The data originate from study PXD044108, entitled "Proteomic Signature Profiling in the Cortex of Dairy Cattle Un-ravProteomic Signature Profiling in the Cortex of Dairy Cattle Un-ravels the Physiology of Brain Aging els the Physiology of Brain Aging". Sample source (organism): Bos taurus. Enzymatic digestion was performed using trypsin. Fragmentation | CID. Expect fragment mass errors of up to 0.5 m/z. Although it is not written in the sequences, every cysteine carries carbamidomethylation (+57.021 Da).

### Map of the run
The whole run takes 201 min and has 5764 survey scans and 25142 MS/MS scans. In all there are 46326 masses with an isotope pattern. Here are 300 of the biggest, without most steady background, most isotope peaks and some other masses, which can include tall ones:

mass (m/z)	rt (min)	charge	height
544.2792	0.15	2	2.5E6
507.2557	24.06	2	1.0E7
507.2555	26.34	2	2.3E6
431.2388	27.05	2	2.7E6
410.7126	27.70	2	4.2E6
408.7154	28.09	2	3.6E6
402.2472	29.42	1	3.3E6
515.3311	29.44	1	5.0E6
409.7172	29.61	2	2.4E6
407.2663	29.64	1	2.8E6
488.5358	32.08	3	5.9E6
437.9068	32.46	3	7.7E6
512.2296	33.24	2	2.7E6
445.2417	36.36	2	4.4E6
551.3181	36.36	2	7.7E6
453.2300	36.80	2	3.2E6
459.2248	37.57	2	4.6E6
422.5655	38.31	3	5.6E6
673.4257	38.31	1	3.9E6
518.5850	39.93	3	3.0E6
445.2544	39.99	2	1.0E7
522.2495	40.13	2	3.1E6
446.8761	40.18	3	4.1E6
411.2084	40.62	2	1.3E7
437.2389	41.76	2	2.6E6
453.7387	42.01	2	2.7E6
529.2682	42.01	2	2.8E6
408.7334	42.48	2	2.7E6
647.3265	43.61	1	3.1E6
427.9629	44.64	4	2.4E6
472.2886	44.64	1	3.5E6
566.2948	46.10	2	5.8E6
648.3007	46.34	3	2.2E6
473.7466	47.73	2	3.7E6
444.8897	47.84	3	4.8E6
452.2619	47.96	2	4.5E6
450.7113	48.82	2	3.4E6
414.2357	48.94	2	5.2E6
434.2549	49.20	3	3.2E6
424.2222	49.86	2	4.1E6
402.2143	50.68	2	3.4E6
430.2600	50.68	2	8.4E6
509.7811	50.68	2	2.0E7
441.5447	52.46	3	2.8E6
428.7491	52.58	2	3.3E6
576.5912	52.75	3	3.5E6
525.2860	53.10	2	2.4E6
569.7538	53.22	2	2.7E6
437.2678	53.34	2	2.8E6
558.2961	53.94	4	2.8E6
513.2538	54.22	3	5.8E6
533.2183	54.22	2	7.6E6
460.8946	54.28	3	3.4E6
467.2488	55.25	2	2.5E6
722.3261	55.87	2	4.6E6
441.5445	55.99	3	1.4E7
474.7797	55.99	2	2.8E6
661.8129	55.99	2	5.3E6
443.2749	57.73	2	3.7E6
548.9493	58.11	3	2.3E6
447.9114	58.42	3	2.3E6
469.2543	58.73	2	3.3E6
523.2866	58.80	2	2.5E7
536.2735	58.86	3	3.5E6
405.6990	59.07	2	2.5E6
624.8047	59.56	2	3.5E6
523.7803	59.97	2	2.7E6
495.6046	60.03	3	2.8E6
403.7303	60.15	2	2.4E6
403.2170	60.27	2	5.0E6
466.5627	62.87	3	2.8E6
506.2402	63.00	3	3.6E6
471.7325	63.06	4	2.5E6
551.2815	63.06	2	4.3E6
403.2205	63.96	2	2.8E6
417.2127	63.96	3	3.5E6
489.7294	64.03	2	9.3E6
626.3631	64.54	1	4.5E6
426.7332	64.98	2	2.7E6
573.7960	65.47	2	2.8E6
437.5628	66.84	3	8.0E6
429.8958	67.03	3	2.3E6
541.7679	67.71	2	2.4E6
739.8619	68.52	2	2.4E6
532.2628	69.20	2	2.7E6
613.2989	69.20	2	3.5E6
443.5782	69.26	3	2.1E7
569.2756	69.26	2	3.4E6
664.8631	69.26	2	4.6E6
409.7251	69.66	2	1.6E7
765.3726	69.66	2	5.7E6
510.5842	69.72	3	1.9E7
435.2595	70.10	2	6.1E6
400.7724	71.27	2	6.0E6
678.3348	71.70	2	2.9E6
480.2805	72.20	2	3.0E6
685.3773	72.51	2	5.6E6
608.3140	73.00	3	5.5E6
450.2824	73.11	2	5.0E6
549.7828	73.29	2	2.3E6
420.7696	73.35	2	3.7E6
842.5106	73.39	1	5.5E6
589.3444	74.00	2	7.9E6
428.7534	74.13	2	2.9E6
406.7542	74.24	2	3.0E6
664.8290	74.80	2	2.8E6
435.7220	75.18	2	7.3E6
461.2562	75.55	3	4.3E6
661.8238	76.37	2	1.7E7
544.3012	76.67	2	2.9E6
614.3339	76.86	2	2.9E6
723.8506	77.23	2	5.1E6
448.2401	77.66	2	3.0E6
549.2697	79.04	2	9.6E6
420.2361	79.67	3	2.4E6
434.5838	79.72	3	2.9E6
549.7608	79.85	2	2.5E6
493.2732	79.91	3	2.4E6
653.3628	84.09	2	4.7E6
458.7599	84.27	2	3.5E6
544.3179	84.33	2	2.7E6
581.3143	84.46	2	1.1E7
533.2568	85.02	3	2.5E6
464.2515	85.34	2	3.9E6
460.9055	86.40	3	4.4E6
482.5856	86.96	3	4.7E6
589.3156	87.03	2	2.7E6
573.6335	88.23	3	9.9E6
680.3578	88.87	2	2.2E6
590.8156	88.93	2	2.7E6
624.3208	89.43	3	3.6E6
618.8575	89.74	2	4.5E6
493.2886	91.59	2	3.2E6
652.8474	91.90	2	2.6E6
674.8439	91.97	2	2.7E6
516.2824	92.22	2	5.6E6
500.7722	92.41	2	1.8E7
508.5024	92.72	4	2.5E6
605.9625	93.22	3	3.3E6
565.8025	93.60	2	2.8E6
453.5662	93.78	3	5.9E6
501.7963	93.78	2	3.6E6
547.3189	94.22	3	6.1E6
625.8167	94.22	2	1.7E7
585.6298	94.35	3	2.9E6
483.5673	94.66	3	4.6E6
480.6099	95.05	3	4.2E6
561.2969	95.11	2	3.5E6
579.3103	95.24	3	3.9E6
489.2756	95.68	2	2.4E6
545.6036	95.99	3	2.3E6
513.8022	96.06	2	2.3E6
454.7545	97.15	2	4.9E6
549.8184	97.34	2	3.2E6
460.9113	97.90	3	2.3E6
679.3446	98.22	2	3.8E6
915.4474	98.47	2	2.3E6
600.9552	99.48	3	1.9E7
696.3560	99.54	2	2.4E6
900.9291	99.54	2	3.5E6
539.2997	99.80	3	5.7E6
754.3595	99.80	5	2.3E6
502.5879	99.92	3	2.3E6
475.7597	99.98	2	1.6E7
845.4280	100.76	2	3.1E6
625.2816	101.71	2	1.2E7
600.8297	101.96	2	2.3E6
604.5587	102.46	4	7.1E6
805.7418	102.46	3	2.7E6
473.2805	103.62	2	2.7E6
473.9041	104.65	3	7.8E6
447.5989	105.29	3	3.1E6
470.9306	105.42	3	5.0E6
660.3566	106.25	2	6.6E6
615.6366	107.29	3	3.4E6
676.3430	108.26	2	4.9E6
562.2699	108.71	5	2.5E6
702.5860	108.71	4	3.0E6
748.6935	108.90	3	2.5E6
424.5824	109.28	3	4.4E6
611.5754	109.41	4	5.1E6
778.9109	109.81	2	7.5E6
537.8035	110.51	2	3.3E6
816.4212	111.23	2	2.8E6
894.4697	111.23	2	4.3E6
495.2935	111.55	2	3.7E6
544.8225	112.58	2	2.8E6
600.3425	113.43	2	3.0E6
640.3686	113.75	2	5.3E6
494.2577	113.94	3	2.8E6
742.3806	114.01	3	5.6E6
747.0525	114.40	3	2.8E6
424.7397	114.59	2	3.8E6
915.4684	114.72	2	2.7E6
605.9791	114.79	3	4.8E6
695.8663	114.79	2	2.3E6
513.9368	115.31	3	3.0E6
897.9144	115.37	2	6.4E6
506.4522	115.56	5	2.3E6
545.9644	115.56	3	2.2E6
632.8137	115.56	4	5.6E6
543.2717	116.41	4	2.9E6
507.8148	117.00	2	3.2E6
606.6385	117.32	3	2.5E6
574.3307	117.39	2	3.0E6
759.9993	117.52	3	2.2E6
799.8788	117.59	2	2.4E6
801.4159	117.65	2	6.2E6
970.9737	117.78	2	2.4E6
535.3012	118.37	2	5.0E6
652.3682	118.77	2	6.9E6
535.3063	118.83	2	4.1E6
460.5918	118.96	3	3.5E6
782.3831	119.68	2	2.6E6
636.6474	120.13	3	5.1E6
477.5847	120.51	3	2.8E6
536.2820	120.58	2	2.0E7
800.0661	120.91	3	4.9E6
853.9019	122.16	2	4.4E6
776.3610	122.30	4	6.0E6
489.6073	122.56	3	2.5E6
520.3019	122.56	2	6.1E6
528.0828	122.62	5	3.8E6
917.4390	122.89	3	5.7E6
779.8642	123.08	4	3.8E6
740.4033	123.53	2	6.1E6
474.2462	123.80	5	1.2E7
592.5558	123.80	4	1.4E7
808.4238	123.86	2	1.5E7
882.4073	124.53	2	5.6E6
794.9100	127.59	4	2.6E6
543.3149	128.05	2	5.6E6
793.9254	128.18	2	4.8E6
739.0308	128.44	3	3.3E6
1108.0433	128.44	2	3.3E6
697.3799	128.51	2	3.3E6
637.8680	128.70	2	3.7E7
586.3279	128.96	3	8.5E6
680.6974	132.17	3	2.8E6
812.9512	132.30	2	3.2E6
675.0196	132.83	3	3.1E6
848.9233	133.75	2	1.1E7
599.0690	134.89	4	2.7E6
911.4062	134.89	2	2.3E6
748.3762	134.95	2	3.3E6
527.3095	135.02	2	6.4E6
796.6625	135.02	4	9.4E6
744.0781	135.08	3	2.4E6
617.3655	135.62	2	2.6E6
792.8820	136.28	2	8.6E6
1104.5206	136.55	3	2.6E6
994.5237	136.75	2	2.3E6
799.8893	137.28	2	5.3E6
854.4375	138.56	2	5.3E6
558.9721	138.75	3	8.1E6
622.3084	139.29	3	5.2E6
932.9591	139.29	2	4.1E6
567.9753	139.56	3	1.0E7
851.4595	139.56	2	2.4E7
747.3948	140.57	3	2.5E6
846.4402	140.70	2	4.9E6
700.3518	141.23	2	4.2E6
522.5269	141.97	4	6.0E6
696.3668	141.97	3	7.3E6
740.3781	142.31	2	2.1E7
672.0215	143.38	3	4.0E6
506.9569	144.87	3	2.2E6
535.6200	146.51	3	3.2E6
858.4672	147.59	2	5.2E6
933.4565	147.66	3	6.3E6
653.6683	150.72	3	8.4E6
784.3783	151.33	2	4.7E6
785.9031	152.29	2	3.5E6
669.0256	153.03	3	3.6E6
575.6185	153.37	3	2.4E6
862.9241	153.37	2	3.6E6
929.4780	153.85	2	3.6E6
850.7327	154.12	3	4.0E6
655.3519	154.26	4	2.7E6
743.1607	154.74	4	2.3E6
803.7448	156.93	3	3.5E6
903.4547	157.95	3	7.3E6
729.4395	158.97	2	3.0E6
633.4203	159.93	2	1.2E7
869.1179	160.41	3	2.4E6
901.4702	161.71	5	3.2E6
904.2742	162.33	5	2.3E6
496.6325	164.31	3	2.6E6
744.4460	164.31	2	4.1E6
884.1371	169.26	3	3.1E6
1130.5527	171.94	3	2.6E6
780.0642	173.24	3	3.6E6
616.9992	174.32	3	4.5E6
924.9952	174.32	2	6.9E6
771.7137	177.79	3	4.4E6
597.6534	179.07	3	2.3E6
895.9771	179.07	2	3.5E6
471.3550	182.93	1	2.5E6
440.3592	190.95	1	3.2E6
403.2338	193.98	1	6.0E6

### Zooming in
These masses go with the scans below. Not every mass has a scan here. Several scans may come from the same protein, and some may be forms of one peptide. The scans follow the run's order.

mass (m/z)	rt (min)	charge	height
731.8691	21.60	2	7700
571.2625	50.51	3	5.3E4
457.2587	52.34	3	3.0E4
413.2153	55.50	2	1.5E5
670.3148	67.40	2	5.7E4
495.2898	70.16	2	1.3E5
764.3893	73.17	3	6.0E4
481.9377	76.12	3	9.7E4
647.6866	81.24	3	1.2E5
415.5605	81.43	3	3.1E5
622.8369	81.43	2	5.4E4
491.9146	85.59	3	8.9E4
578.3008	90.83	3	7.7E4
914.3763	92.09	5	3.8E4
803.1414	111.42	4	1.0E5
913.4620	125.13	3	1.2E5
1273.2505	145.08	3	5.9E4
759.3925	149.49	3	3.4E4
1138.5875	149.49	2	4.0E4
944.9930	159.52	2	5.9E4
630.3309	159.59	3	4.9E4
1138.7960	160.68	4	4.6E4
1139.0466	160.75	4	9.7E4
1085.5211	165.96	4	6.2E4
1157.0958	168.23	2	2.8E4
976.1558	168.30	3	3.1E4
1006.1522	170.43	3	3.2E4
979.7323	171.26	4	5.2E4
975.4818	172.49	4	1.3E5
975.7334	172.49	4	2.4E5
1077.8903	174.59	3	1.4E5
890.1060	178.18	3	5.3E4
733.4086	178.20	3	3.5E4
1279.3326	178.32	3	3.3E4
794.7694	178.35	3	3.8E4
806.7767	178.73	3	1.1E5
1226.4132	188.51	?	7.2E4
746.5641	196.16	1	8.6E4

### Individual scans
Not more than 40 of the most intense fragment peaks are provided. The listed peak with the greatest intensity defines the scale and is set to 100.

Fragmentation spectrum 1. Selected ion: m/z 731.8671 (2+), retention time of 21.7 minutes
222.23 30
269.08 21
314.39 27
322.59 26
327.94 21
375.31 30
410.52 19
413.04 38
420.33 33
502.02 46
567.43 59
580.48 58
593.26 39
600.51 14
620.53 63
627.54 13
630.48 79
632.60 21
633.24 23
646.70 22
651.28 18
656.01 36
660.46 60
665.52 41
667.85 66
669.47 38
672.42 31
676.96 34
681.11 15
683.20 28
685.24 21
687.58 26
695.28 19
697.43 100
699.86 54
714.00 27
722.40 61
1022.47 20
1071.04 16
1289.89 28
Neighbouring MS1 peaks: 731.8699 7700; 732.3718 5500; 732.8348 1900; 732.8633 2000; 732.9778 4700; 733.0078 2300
Peptide call: no reliable match

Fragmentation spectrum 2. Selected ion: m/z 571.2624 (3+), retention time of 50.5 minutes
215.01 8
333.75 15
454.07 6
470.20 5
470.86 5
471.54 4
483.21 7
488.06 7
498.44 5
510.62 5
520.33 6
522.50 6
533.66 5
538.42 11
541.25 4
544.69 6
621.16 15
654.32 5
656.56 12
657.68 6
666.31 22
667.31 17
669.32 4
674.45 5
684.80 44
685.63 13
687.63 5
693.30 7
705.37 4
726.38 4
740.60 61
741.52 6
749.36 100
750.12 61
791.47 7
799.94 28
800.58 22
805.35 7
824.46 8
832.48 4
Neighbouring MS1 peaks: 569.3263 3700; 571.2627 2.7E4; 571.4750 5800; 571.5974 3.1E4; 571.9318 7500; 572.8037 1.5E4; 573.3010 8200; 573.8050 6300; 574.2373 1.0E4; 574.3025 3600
Peptide call: ITEGASDVDGTPPHCR (99%)
Peak labels: b2 = 215.01, y5^2 = 333.75, y8^2 = 470.20, b6-H2O = 541.25, y11^2 or b13^2 = 621.16, y12^2 = 656.56, y5 = 666.31, b7 = 674.45, y13^2 = 684.80, y14-H2O^2 = 740.60, y14^2 = 749.36, y15^2 = 799.94, y7 = 824.46

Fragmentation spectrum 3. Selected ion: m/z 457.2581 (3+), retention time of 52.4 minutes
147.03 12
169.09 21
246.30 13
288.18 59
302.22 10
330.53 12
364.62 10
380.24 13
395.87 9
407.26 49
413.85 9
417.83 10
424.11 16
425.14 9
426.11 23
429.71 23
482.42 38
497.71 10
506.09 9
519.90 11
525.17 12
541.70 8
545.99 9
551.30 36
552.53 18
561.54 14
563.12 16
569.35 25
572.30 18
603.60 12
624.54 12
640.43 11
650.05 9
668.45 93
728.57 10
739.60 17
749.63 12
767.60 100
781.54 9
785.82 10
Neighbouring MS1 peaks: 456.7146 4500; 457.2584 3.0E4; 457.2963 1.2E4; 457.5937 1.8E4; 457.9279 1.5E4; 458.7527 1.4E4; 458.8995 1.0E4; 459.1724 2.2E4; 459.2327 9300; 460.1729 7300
Peptide call: LRHPVGVEYATK (99%)
Peak labels: y3-NH3 or b5^2 = 302.22, b7^2 = 380.24, b3 = 407.26, y4 = 482.42, b5 or b11-H2O^2 = 603.60, y7 = 767.60

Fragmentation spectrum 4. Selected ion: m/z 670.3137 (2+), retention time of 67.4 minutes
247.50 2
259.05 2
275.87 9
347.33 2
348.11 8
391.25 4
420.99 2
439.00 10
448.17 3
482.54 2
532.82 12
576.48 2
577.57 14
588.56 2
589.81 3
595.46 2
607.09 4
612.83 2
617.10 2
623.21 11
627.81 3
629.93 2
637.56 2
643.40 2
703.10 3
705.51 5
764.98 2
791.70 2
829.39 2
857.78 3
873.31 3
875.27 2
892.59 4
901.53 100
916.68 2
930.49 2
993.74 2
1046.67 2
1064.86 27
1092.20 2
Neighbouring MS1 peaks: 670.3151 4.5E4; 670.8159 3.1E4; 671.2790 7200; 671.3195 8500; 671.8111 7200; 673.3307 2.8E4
Peptide call: DCYPVQETVTK (99%)
Peak labels: b2 = 275.87, y3 = 347.33, b3 = 439.00, y4 = 448.17, y9^2 = 532.82, y5 = 577.57, y10^2 = 612.83, y6 = 705.51, b7-NH3 = 875.27, b7 = 892.59, y8 = 901.53, y9 = 1064.86

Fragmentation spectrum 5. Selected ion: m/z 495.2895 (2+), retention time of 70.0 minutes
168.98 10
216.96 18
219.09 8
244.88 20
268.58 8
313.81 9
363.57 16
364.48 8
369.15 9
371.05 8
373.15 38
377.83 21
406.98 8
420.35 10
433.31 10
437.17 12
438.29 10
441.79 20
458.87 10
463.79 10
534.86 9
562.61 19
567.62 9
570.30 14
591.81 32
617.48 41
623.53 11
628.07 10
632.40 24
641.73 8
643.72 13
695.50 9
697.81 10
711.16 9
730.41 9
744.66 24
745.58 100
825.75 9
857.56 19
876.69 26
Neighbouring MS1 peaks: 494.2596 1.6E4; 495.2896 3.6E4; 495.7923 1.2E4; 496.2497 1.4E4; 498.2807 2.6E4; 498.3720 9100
Peptide call: EDIMKIIK (25%); alternatively IMKIDIEK (5%)
The evidence is split between these peptides.
Peak labels for the leading candidate: a2 = 216.96, b2 = 244.88, y3 = 373.15, b5 = 617.48, y5 = 632.40, b6 = 730.41, y6 = 745.58

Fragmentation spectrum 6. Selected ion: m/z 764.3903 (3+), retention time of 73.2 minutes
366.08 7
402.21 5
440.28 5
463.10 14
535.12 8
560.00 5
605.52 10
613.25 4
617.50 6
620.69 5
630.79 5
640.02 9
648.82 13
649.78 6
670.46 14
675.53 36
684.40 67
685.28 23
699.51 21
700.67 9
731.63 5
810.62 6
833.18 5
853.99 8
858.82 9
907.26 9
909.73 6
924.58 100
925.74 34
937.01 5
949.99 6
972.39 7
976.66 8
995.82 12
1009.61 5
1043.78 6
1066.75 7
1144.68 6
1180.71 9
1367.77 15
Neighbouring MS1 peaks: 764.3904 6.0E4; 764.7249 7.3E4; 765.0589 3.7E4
Peptide call: AGHPPGSYTQASAAAPQPVVASAR (60%)
Peak labels: y9^2 = 463.10, b14-H2O^2 or y14-NH3^2 = 640.02, b14^2 or y14^2 = 648.82, b15-H2O^2 = 675.53, b15^2 = 684.40, y7 = 699.51, y7 13C = 700.67, y8-NH3 = 810.62, y9 = 924.58, y9 13C = 925.74, y10 = 995.82, y11 = 1066.75, b15 = 1367.77

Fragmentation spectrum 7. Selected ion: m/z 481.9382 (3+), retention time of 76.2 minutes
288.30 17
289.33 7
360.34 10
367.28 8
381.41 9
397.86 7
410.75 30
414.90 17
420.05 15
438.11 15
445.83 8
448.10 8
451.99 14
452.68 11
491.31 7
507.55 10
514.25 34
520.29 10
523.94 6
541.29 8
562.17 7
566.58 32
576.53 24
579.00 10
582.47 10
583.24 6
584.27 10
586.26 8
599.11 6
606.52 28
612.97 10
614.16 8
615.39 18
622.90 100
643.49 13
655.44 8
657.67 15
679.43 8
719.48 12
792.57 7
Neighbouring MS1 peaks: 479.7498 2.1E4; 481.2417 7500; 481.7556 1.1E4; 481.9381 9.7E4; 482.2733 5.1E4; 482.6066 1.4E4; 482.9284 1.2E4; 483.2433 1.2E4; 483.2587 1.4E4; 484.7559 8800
Peptide call: AKLSSEWKPEIR (90%)
Peak labels: y2 = 288.30, y6^2 = 414.90, y4 = 514.25, y9^2 = 566.58, b10^2 = 579.00, y10^2 = 622.90

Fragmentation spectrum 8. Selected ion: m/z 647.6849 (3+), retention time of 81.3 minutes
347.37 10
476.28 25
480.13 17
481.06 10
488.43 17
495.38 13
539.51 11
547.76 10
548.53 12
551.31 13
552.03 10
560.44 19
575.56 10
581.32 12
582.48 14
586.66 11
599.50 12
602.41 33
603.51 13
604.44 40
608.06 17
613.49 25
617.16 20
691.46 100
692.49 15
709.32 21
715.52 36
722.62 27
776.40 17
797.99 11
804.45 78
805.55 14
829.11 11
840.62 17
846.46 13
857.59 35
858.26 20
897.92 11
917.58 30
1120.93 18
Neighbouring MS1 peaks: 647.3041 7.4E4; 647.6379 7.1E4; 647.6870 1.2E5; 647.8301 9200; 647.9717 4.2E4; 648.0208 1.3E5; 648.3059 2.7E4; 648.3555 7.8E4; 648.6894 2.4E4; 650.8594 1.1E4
Peptide call: QVGNVTKPTVIISQEGDR (99%)
Peak labels: y3 = 347.37, y4 = 476.28, b11-H2O^2 = 560.44, b6-H2O = 581.32, b6-NH3 = 582.48, y5 = 604.44, y11^2 = 608.06, b12-H2O^2 = 617.16, y6 = 691.46, y6 13C = 692.49, y13^2 = 722.62, b15^2 = 797.99, y7 = 804.45, y7 13C = 805.55, y15^2 = 829.11, y16^2 = 857.59, y8 = 917.58

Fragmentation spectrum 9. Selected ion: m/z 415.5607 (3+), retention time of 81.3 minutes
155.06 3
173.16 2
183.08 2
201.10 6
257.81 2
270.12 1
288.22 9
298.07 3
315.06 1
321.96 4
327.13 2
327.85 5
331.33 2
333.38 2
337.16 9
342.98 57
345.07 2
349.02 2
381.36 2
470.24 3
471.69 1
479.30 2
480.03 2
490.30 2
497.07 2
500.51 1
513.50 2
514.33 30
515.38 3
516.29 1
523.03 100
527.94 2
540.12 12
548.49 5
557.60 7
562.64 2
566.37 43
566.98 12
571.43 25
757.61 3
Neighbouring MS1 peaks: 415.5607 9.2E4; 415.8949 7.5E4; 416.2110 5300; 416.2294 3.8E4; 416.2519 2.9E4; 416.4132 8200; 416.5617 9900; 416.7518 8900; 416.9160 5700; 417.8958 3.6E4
Compared with scan 7, the neutral mass is about 199.13 Da lighter. The peaks in common include that scan's y4 and y9^2. Moved by the same mass, divided by the ion's charge: scan 7's y10^2 to 523.03 (y8^2 here).
Peptide call: LSSEWKPEIR (99%)
Peak labels: a2 = 173.16, b2 = 201.10, y4^2 = 257.81, y2 or b3 = 288.22, y5^2 = 321.96, y8-H2O^3 = 342.98, y4 = 514.33, y4 13C = 515.38, y8^2 = 523.03, y9^2 = 566.37

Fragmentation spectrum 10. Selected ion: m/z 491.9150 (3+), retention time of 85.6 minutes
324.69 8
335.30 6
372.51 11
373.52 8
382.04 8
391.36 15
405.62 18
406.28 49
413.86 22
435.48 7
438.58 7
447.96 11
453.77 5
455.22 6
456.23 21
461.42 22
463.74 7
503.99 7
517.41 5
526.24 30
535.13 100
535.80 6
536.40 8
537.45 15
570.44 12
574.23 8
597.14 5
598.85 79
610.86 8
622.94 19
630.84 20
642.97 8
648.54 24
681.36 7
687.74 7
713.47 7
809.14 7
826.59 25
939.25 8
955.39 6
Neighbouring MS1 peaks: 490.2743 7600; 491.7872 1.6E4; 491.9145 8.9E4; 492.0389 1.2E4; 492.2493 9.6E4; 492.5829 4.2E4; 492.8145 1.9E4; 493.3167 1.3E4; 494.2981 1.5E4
Peptide call: ILHSGGFNLEACR (99%)
Peak labels: y5^2 = 324.69, y2 = 335.30, y6^2 = 382.04, y3 = 406.28, b8^2 = 413.86, y7^2 = 455.22, b9-H2O^2 = 461.42, y4-H2O = 517.41, b10^2 or y4 = 535.13, b11^2 = 570.44, y5 = 648.54, b8 = 826.59

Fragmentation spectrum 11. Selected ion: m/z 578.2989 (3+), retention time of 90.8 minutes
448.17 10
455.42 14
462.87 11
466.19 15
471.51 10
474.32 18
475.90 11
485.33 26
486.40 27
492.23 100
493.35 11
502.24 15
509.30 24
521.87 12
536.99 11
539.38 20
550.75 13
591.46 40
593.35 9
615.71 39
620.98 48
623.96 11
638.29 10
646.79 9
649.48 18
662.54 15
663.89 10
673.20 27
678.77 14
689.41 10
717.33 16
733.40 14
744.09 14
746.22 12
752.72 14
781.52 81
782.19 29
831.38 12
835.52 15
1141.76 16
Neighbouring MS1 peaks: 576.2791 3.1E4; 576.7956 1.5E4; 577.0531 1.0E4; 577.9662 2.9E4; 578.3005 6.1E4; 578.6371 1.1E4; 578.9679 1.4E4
Peptide call: AVAFHPGGGLYAVGSNSK at M+1 (90%)
Peak labels: y5-H2O = 474.32, y5 = 492.23, y5 13C = 493.35, y6 = 591.46, b13^2 = 620.98, b14^2 = 649.48, y7 = 662.54, y15^2 = 746.22, y16^2 = 781.52, y17^2 = 831.38, b12 = 1141.76

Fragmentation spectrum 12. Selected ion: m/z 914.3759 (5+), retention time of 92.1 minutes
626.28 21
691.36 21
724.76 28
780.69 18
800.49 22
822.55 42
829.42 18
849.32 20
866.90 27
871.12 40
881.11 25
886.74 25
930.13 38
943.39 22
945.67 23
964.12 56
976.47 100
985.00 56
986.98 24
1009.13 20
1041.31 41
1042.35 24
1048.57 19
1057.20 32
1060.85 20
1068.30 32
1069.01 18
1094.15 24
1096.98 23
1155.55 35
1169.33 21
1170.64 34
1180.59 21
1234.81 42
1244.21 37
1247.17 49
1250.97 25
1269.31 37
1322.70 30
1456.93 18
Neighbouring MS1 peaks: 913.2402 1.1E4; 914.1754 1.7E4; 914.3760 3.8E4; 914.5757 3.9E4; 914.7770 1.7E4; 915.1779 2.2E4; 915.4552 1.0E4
Peptide call: SSQVDLSHSKQDEEQEVWDEEINNDDDDDCKDDEDEVR at M+1 (50%)
Peak labels: b21^3 = 829.42, y14^2 = 871.12, y21^3 = 881.11, b24^3 = 943.39, b17^2 = 964.12, y16^2 = 985.00, b18^2 = 1057.20, y19^2 = 1170.64, b11-NH3 = 1180.59, b32^3 = 1269.31

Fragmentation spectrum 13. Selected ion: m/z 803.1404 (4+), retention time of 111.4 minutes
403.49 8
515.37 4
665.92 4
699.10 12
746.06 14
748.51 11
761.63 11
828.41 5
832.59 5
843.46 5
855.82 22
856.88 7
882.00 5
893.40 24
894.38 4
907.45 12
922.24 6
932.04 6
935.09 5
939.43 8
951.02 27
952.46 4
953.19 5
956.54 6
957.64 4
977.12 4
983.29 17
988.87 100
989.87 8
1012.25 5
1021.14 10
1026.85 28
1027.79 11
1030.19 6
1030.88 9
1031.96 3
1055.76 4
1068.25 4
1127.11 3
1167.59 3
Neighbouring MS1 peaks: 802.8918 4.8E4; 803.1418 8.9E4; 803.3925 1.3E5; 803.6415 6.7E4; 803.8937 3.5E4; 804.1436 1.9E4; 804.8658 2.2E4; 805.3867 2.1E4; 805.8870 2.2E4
Peptide call: MNN[Deamidated]GDIDLTSDRYSMVGGNLVINNPDKQK (60%); alternatively MN[Deamidated]NGDIDLTSDRYSMVGGNLVINNPDKQK (15%); alternatively MNNGDIDLTSDRYSMVGGNLVINNPDKQK at M+1 (10%)
Either deamidation, or the instrument picked a heavier isotope.
Peak labels for the leading candidate: y3 = 403.49, b5-H2O = 515.37, y13^2 = 699.10, y20^3 = 746.06, y14^2 = 748.51, b7 = 761.63, y7 = 843.46, y23^3 = 855.82, y24^3 = 893.40, b16^2 = 907.45, y17^2 = 939.43, y8 = 956.54, y27^3 = 988.87, y9 = 1055.76

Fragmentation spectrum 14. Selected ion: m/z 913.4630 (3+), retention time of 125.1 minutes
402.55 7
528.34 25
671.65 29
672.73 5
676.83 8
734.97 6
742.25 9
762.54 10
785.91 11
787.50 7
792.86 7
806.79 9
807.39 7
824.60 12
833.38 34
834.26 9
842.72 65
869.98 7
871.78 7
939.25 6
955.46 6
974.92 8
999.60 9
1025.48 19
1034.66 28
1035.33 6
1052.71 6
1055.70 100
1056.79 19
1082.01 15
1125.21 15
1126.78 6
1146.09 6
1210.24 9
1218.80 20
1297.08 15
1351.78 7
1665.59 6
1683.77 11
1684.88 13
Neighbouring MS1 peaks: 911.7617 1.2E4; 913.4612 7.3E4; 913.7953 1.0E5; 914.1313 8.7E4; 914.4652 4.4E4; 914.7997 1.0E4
Peptide call: GDGPYSLTAVIHSAQDAPSEAPTAVGVK (99%)
Peak labels: y4 = 402.55, y11^2 = 528.34, y7 = 671.65, y7 13C = 672.73, y8 = 742.25, b16^2 = 806.79, y17^2 = 833.38, b17^2 = 842.72, y19^2 = 939.25, y20^2 = 974.92, y21^2 or b21-H2O^2 = 1025.48, b21^2 = 1034.66, y11 = 1055.70, y11 13C = 1056.79, y22^2 = 1082.01, y12 = 1126.78, b25^2 = 1218.80, b27^2 = 1297.08, b17 = 1683.77, b17 13C = 1684.88

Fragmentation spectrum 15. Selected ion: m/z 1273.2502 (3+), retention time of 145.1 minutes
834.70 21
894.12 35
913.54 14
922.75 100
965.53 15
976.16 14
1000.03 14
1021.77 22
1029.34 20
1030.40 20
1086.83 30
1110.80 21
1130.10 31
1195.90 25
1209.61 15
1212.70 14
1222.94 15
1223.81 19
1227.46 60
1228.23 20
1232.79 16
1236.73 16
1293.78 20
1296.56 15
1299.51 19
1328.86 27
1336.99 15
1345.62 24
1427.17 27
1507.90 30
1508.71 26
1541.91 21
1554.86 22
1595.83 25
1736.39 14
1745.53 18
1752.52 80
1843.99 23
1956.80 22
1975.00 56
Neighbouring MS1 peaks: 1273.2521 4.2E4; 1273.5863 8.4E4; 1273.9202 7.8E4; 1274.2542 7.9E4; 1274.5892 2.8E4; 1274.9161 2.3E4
Peptide call: SIQYTDAGEYVCTASNTIGQDSQSMYLEVQYAPK (90%)
Peak labels: y7 = 834.70, y15^2 = 894.12, b17-H2O^2 or y16^2 = 922.75, b9 = 965.53, y19^2 = 1086.83, y9 = 1110.80, y20^2 = 1130.10, b11-H2O = 1209.61, y10-H2O = 1223.81, b11 = 1227.46, b23-H2O^2 = 1236.73, y23^2 = 1296.56, y11 = 1328.86, y24^2 or b25-H2O^2 = 1345.62, y25^2 or b26-H2O^2 = 1427.17, b14-H2O = 1541.91, y31-H2O^2 = 1736.39, y31^2 = 1745.53, b31^2 = 1752.52, y16 = 1843.99, b18 = 1975.00

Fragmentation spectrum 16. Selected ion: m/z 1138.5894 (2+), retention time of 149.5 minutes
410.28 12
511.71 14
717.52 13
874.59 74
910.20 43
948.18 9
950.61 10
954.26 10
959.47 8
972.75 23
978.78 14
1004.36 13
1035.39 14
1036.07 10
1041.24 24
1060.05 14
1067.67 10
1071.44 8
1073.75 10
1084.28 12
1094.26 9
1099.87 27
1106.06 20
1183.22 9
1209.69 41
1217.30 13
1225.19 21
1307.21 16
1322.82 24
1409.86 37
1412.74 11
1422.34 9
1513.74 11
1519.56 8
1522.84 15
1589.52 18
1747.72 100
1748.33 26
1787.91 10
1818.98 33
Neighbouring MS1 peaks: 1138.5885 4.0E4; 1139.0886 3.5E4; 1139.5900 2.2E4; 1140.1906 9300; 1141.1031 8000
Peptide call: ATDAVAPQLSLANCFEVLSAAK (90%)
Peak labels: y7 = 717.52, y16^2 = 874.59, y17^2 = 910.20, y18-H2O^2 = 950.61, y18^2 = 959.47, b11 = 1067.67, y21-H2O^2 = 1094.26, y11 = 1209.69, y12 = 1322.82, y13 = 1409.86, b14 = 1412.74, y14 = 1522.84, y16 = 1747.72, b17 = 1787.91, y17 = 1818.98

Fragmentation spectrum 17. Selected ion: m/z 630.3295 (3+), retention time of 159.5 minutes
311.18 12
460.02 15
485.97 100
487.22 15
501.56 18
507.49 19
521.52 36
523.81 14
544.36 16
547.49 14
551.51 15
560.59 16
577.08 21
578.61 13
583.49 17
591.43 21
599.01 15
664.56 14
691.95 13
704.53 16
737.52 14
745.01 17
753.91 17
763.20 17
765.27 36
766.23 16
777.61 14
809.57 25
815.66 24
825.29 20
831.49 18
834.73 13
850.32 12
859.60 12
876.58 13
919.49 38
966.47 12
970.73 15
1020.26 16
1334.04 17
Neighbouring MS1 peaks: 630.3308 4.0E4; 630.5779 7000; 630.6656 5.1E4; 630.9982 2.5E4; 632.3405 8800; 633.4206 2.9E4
Peptide call: EMVFEVLAPLAENDAIK (90%)
Peak labels: y9^2 = 485.97, b4 = 507.49, y10^2 = 521.52, y5 = 560.59, y13^2 = 691.95, y14^2 = 765.27, b8 = 919.49, y9 = 970.73

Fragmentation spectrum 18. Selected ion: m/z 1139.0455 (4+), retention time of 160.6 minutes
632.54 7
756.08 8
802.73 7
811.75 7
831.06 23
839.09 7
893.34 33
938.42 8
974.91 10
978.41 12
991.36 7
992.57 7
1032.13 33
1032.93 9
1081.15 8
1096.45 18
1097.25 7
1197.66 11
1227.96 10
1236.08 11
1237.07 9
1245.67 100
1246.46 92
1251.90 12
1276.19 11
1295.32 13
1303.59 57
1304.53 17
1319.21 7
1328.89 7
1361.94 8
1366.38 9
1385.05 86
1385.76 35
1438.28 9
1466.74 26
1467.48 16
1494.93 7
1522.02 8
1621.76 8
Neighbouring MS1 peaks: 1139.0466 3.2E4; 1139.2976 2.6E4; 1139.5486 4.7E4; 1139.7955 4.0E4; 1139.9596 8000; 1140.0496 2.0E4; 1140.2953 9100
Peptide call: IEVEQALAHPYLEQYYDPSDEPVAEAPFKFDMELDDLPK at M+1 (30%); alternatively IEVEQ[Deamidated]ALAHPYLEQYYDPSDEPVAEAPFKFDMELDDLPK (10%)
Peak labels for the leading candidate: b14^2 = 811.75, y22^3 = 831.06, b15^2 = 893.34, b16^2 = 974.91, b9 = 991.36, b17^2 = 1032.13, y19^2 = 1096.45, y22^2 = 1245.67, y23^2 = 1303.59, y24^2 = 1385.05, b14 = 1621.76

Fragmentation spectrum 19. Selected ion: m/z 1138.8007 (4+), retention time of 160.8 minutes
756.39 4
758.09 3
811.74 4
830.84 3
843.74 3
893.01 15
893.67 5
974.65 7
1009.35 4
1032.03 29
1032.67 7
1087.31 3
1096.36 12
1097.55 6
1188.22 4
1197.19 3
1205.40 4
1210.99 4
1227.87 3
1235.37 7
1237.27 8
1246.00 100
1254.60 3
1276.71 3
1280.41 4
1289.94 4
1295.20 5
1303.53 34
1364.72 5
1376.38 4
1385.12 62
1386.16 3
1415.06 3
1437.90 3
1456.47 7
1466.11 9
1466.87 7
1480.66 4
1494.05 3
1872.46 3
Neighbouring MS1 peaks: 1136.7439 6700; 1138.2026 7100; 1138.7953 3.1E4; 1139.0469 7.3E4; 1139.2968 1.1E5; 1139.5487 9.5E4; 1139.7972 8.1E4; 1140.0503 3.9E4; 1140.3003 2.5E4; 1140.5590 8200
Peptide call: IEVEQALAHPYLEQYYDPSDEPVAEAPFKFDMELDDLPK (90%)
Peak labels: y22^3 = 830.84, b15^2 = 893.01, b17^2 = 1032.03, y19^2 = 1096.36, y21^2 = 1197.19, b21-H2O^2 or y22-NH3^2 = 1237.27, b21^2 or y22^2 = 1246.00, y23^2 = 1303.53, b12 = 1364.72, y24^2 = 1385.12, y25^2 = 1466.11

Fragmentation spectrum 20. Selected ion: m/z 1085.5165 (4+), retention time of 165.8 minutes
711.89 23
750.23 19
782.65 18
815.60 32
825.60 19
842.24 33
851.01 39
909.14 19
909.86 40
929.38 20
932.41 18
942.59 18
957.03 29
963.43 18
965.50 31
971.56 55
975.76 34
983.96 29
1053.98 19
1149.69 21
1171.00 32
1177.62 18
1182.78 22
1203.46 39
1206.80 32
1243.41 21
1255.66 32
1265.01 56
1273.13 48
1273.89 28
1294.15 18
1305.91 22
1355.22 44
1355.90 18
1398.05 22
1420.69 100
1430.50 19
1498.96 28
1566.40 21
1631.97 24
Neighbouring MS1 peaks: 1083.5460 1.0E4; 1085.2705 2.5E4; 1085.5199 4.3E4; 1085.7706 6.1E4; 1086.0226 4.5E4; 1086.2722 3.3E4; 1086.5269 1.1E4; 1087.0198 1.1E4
Peptide call: VYPLSSCCGDKSSSTVTLGCLVSSYMPEPVTVTWNSGALK at M+1 (65%); alternatively VYPLSSCCGDKSSSTVTLGCLVSSYMPEPVTVTWN[Deamidated]SGALK (10%)
Either deamidation, or the instrument picked a heavier isotope.
Peak labels for the leading candidate: y14^2 = 750.23, b15^2 or y15^2 = 815.60, y9 = 975.76, b22-H2O^2 = 1177.62, b24-H2O^2 = 1265.01, y24^2 = 1305.91, b25^2 or y25^2 = 1355.22, b26^2 = 1420.69, y14 = 1498.96, b30^2 = 1631.97

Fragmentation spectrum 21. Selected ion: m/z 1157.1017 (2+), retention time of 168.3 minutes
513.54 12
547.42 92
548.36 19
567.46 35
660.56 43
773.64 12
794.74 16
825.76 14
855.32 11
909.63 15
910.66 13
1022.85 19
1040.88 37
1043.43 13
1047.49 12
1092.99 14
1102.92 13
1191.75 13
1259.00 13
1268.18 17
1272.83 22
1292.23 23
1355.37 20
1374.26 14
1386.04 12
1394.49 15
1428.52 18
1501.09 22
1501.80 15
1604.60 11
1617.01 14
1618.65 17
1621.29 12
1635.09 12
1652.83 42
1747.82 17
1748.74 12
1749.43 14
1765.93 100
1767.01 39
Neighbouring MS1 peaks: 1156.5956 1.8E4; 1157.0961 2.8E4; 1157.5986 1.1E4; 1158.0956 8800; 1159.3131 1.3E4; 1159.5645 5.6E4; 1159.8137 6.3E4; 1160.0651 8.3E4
Peptide call: QLENVLDDLDPESALLPAGFR at M+1 (90%)
Peak labels: y5 = 547.42, y5 13C = 548.36, b5-NH3 = 567.46, y6 = 660.56, y7 = 773.64, b7-H2O = 794.74, b8-H2O = 909.63, b9-H2O = 1022.85, b9 = 1040.88, y20^2 = 1092.99, y12 = 1272.83, y13 = 1386.04, y14 = 1501.09, b15 = 1652.83, b16 = 1765.93, b16 13C = 1767.01

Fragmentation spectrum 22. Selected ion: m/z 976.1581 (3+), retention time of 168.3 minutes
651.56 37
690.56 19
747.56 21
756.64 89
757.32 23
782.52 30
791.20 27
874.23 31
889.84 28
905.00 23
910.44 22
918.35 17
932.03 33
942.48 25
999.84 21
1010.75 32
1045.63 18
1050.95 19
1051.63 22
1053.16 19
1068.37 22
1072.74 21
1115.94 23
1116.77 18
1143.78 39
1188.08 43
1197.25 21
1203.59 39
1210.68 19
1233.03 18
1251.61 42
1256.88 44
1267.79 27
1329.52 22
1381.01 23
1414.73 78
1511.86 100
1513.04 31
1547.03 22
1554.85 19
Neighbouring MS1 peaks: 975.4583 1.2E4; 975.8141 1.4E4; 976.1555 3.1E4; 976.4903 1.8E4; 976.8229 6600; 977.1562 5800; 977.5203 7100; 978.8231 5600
Peptide call: DGIEPGHIPGTIN[Deamidated]IPFTDFLTEDGLEK (40%); alternatively DGIEPGHIPGTINIPFTDFLTEDGLEK at M+1 (35%)
Either deamidation, or the instrument picked a heavier isotope.
Peak labels for the leading candidate: y6 = 690.56, y13-H2O^2 = 747.56, y13^2 = 756.64, b15^2 = 757.32, y19-H2O^2 = 1045.63, y9 = 1051.63, y23^2 = 1256.88, y11 = 1267.79, y12 = 1414.73, y13 = 1511.86, y13 13C = 1513.04

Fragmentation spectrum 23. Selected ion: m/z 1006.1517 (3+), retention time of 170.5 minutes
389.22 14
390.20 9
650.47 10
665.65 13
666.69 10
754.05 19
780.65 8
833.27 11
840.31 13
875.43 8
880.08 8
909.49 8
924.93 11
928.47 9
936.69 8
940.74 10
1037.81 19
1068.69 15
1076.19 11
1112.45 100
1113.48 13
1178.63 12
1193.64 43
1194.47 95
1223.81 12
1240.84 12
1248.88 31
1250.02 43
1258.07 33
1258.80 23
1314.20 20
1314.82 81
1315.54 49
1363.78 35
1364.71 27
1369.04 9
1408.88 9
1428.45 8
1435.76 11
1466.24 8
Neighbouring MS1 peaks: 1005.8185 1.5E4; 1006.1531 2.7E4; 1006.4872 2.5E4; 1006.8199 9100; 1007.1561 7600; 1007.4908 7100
Peptide call: CEVLQYSAWEAQDAEKVVEDIEYLK at M+1 (98%)
Peak labels: b3 = 389.22, y5 = 665.65, y6 = 780.65, y14^2 = 840.31, y15^2 = 875.43, y7 = 909.49, y18^2 = 1068.69, y19^2 = 1112.45, y20^2 = 1193.64, b21-H2O^2 = 1223.81, y21^2 = 1258.07, y22^2 = 1314.20, y23^2 = 1363.78, y24^2 = 1428.45, y12 = 1435.76

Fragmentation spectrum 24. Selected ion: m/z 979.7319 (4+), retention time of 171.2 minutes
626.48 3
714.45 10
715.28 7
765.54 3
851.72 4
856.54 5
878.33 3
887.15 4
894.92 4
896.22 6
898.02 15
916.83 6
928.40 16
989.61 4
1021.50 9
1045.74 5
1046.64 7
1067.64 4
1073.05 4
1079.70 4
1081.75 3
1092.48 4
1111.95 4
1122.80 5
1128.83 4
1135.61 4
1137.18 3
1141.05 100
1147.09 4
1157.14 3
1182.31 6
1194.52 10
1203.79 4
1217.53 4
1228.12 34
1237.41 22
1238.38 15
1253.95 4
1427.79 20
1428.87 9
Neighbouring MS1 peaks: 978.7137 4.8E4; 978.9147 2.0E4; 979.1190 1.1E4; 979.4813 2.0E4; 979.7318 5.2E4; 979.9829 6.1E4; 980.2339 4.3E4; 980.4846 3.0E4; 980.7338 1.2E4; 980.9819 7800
Peptide call: SM[Oxidation]TCPSTGLTEDILTHIGNVASSVPVEDFTIHGGLSR at M+1 (40%); alternatively SM[Oxidation]TCPSTGLTEDILTHIGN[Deamidated]VASSVPVEDFTIHGGLSR (10%)
Either deamidation, or the instrument picked a heavier isotope.
Peak labels for the leading candidate: y6 = 626.48, y13^2 = 714.45, b17-H2O^2 = 928.40, y20^2 = 1021.50, y33^3 = 1141.05, y24^2 = 1253.95, y13 = 1427.79, y13 13C = 1428.87

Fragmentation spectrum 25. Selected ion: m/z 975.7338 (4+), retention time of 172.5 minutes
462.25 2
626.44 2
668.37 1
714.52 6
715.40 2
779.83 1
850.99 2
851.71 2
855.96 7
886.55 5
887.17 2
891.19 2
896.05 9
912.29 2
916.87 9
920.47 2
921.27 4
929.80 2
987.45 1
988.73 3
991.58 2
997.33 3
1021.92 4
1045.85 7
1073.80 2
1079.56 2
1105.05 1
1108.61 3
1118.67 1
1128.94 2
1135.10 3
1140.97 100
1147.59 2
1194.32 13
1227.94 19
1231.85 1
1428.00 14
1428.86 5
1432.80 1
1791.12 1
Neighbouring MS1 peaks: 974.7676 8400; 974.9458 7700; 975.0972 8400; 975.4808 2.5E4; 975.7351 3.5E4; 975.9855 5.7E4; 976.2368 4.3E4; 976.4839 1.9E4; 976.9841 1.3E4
Peptide call: SMTCPSTGLTEDILTHIGNVASSVPVEDFTIHGGLSR at M+1 (55%); alternatively SMTCPSTGLTEDILTHIGN[Deamidated]VASSVPVEDFTIHGGLSR (30%)
Either deamidation, or the instrument picked a heavier isotope.
Peak labels for the leading candidate: b4-H2O = 462.25, y13^2 = 714.52, y16^2 = 850.99, y17^2 = 886.55, y26^3 = 912.29, y20^2 = 1021.92, y30^3 = 1045.85, y31^3 = 1079.56, y32^3 = 1108.61, y33^3 = 1140.97, y34^3 = 1194.32, y35^3 or b24-H2O^2 = 1227.94, y13 = 1428.00, y13 13C = 1428.86

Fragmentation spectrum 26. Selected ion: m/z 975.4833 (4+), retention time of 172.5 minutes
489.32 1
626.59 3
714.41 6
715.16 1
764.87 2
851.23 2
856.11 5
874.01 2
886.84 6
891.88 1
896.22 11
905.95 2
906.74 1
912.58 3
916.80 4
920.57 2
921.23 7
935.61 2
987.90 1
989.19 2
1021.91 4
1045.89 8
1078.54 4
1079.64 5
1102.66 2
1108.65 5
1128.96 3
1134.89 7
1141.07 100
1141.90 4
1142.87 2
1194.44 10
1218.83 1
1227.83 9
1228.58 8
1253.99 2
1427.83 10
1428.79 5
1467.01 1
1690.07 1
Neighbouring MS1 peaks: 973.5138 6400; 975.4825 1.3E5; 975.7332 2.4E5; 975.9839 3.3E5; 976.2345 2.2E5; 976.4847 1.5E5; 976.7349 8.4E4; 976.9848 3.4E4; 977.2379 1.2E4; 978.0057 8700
Peptide call: SMTCPSTGLTEDILTHIGNVASSVPVEDFTIHGGLSR (99%)
Peak labels: y5 = 489.32, y6 = 626.59, y13^2 = 714.41, y16^2 = 851.23, y17^2 = 886.84, y26^3 = 912.58, y20^2 = 1021.91, y30^3 = 1045.89, y21^2 = 1078.54, y31^3 = 1079.64, y10 = 1102.66, y32^3 = 1108.65, y33^3 = 1141.07, b24-H2O^2 or y35^3 = 1227.83, y13 = 1427.83, y13 13C = 1428.79

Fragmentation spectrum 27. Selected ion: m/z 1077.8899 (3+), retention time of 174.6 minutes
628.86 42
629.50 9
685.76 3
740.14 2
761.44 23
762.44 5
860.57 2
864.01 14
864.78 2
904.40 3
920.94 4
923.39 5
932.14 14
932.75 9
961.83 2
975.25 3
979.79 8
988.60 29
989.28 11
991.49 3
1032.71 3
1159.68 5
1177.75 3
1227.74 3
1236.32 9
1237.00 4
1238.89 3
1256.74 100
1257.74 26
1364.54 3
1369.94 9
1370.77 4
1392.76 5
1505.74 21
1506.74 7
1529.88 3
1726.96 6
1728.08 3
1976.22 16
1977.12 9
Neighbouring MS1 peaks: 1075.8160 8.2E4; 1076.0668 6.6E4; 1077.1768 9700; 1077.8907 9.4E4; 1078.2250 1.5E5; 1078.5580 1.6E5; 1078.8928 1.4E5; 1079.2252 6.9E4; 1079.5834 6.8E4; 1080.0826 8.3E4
Peptide call: AEDASKFELCQLLPLFLPPTTVPSECLR (90%)
Peak labels: y11^2 = 628.86, y6 = 761.44, y6 13C = 762.44, y7 = 860.57, y15^2 = 864.01, b16^2 = 932.14, b17-H2O^2 = 979.79, b17^2 = 988.60, b9 = 991.49, y10 = 1159.68, b22^2 = 1236.32, y11 = 1256.74, y11 13C = 1257.74, y12 = 1369.94, y12 13C = 1370.77, b13 = 1505.74, b13 13C = 1506.74, y15 = 1726.96, y15 13C = 1728.08, b17 = 1976.22, b17 13C = 1977.12

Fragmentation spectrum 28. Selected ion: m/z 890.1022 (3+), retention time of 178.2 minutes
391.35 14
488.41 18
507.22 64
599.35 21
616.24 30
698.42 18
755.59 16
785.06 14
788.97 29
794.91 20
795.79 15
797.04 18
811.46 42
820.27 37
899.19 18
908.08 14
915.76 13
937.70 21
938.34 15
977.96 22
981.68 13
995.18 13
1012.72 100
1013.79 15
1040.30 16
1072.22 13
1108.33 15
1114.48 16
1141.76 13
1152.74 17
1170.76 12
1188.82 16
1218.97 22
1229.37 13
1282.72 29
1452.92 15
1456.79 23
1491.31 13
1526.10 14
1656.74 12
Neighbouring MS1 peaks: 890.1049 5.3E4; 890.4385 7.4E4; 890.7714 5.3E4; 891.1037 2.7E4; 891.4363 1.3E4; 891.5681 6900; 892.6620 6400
Peptide call: DACFTSLMNTLMASLPSLVQQQGR (90%)
Peak labels: y4 = 488.41, y9^2 = 507.22, y5-NH3 = 599.35, y5 = 616.24, y6-NH3 = 698.42, y14-H2O^2 = 755.59, y7-NH3 = 811.46, b15-H2O^2 = 820.27, y8 = 915.76, y17^2 = 937.70, b18^2 = 977.96, y9 = 1012.72, y9 13C = 1013.79, b9 = 1040.30, y21-H2O^2 = 1152.74, b22^2 = 1218.97, b13 = 1456.79, b15 = 1656.74

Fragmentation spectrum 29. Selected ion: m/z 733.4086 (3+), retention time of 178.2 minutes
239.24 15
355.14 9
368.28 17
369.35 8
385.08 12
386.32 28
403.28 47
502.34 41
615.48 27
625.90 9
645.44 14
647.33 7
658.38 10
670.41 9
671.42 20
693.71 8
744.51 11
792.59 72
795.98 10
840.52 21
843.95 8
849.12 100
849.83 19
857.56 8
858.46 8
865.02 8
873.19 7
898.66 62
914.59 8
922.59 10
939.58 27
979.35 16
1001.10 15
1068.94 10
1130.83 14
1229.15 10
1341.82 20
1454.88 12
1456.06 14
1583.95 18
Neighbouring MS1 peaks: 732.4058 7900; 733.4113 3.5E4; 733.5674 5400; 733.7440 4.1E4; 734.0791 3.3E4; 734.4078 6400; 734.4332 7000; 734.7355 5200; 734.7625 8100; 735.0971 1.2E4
Peptide call: LQLVESGLVECLLEIVQQK (99%)
Peak labels: y3-NH3 = 386.32, y3 = 403.28, y4 = 502.34, y5 = 615.48, b6 = 670.41, y6 = 744.51, b14^2 = 792.59, b8 = 840.52, b15^2 = 849.12, y7 = 857.56, y15^2 = 873.19, b16^2 = 898.66, y16^2 = 922.59, b9 = 939.58, y17^2 = 979.35, y9 = 1130.83, b12 = 1341.82, b13 = 1454.88, b13 13C = 1456.06, b14 = 1583.95

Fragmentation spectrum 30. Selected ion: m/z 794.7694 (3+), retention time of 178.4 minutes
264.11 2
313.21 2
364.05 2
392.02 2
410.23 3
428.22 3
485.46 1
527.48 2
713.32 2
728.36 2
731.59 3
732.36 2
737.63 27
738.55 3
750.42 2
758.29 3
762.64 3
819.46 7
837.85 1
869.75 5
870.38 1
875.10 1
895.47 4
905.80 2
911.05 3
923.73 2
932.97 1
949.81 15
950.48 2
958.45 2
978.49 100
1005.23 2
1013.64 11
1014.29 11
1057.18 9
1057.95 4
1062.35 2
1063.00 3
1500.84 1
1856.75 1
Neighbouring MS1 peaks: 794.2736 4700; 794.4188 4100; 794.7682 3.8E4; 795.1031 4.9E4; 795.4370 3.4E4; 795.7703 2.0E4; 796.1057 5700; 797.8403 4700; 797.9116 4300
Peptide call: DGPSAGCTIVTALLSLALDRPVR (90%)
Peak labels: b5-H2O = 410.23, b5 = 428.22, y21-H2O^3 = 731.59, y21^3 = 737.63, y14^2 = 762.64, y15^2 = 819.46, y16^2 = 869.75, y17^2 = 949.81, b10 = 958.45, y18^2 = 978.49, y19^2 = 1013.64, y20^2 = 1057.18

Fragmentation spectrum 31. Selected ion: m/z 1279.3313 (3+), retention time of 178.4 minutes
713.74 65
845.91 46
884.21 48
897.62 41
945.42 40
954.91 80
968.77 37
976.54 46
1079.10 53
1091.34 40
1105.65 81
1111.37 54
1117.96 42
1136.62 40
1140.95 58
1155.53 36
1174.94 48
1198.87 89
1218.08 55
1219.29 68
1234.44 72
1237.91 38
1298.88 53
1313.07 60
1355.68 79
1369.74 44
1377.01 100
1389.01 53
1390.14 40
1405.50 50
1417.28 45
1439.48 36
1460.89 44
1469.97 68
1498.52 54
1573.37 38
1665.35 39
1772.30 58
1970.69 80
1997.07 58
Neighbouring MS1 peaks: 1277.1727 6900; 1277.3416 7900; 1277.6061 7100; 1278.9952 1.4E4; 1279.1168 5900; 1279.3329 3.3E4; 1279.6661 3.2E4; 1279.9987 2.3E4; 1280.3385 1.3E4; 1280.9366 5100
Peptide call: VTLDPELEEALASASDTELYDLAAVLGVHNLLNNPK at M+1 (65%)
Peak labels: b8 = 897.62, y10 = 1105.65, y32^3 = 1136.62, y21^2 = 1155.53, y33^3 = 1174.94, y22^2 = 1198.87, y23^2 = 1234.44, y25^2 = 1313.07, y26^2 = 1369.74, y13 = 1389.01, y13 13C = 1390.14, y27^2 = 1405.50, y28^2 = 1469.97

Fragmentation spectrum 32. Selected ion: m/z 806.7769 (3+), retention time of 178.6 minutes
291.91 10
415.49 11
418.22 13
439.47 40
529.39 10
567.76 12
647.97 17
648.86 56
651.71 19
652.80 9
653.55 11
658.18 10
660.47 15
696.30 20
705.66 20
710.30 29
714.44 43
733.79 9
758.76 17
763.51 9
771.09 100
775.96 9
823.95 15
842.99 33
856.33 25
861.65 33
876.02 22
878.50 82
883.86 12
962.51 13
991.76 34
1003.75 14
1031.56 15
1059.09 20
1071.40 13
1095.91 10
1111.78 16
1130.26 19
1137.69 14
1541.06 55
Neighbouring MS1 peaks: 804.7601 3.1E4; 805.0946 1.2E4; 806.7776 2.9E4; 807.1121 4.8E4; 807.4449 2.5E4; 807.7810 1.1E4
Peptide call: IQGSGILQVFASLLIPQSSCTAK (60%)
Peak labels: b13-H2O^2 = 648.86, y6 = 653.55, b13^2 = 658.18, b14-H2O^2 = 705.66, b14^2 = 714.44, y7-H2O = 763.51, b15^2 = 771.09, y8 = 878.50, b17^2 = 883.86, y9 = 991.76, b15 = 1541.06

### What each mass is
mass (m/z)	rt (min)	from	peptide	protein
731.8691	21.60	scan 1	not assigned	-
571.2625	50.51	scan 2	ITEGASDVDGTPPHCR	ERMN
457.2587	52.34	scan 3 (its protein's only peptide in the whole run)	LRHPVGVEYATK	HDHD3 (rests on one peptide)
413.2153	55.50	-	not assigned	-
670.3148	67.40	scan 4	DCYPVQETVTK	EPDR1
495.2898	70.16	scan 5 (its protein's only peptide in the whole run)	EDIMKIIK (only a guess)	NME8, if the peptide is right (rests on one peptide)
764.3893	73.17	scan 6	AGHPPGSYTQASAAAPQPVVASAR (uncertain)	RPH3A, if the peptide is right
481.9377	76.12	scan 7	AKLSSEWKPEIR	a variant or close relative of NCAM1
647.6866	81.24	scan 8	QVGNVTKPTVIISQEGDR	FABP7
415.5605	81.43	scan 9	LSSEWKPEIR	NCAM1
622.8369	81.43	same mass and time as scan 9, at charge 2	LSSEWKPEIR	NCAM1
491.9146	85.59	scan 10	ILHSGGFNLEACR	RSPH14
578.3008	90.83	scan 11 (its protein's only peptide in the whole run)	AVAFHPGGGLYAVGSNSK at M+1	WDR47 (rests on one peptide)
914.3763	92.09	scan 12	SSQVDLSHSKQDEEQEVWDEEINNDDDDDCKDDEDEVR at M+1 (only a guess)	ERMN, if the peptide is right
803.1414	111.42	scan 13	MNN[Deamidated]GDIDLTSDRYSMVGGNLVINNPDKQK (uncertain)	CNTN1
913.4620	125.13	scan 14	GDGPYSLTAVIHSAQDAPSEAPTAVGVK	CNTN1
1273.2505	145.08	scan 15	SIQYTDAGEYVCTASNTIGQDSQSMYLEVQYAPK	NCAM1
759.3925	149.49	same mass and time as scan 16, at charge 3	ATDAVAPQLSLANCFEVLSAAK	KBTBD11
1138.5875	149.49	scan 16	ATDAVAPQLSLANCFEVLSAAK	KBTBD11
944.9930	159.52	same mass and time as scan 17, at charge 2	EMVFEVLAPLAENDAIK	RAP1GDS1
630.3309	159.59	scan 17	EMVFEVLAPLAENDAIK	RAP1GDS1
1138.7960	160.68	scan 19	IEVEQALAHPYLEQYYDPSDEPVAEAPFKFDMELDDLPK	MAPK1
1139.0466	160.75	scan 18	IEVEQALAHPYLEQYYDPSDEPVAEAPFKFDMELDDLPK at M+1 (only a guess)	MAPK1, if the peptide is right
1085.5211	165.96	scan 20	VYPLSSCCGDKSSSTVTLGCLVSSYMPEPVTVTWNSGALK at M+1 (uncertain)	Ig-like domain-containing protein (A0A3Q1M3L6), if the peptide is right
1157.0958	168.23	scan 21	QLENVLDDLDPESALLPAGFR at M+1	TMOD2
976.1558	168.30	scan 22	DGIEPGHIPGTIN[Deamidated]IPFTDFLTEDGLEK (only a guess)	MPST, if the peptide is right
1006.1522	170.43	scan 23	CEVLQYSAWEAQDAEKVVEDIEYLK at M+1	NDUFA10
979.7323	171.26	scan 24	SM[Oxidation]TCPSTGLTEDILTHIGNVASSVPVEDFTIHGGLSR at M+1 (only a guess)	OGDH, if the peptide is right
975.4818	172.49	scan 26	SMTCPSTGLTEDILTHIGNVASSVPVEDFTIHGGLSR	OGDH
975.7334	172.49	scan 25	SMTCPSTGLTEDILTHIGNVASSVPVEDFTIHGGLSR at M+1 (uncertain)	OGDH
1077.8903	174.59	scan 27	AEDASKFELCQLLPLFLPPTTVPSECLR	NCDN
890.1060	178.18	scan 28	DACFTSLMNTLMASLPSLVQQQGR	NCDN
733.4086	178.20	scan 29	LQLVESGLVECLLEIVQQK	RAP1GDS1
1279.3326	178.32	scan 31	VTLDPELEEALASASDTELYDLAAVLGVHNLLNNPK at M+1 (uncertain)	TMOD2, if the peptide is right
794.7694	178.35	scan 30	DGPSAGCTIVTALLSLALDRPVR	LONP1
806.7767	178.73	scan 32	IQGSGILQVFASLLIPQSSCTAK (uncertain)	RAP1GDS1, if the peptide is right
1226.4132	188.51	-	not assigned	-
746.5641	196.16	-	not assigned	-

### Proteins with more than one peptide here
- Scans 7, 9 and 15: 3 peptides of Neural cell adhesion molecule 1 (NCAM1, P31836) or of its close relatives.
- Scans 13 and 14: 2 peptides of Contactin-1 (CNTN1, Q28106). These scans cover residues 79-107 and 791-818 of its 1018 residues.
- Scans 17 and 29: 2 peptides of Rap1 GTPase-GDP dissociation stimulator 1 (RAP1GDS1, Q04173). These scans cover residues 243-278 of its 608 residues. Scan 32 may belong here too.
- Scans 27 and 28: 2 peptides of Neurochondrin (NCDN, Q2KJ97). These scans cover residues 232-259 and 539-562 of its 729 residues.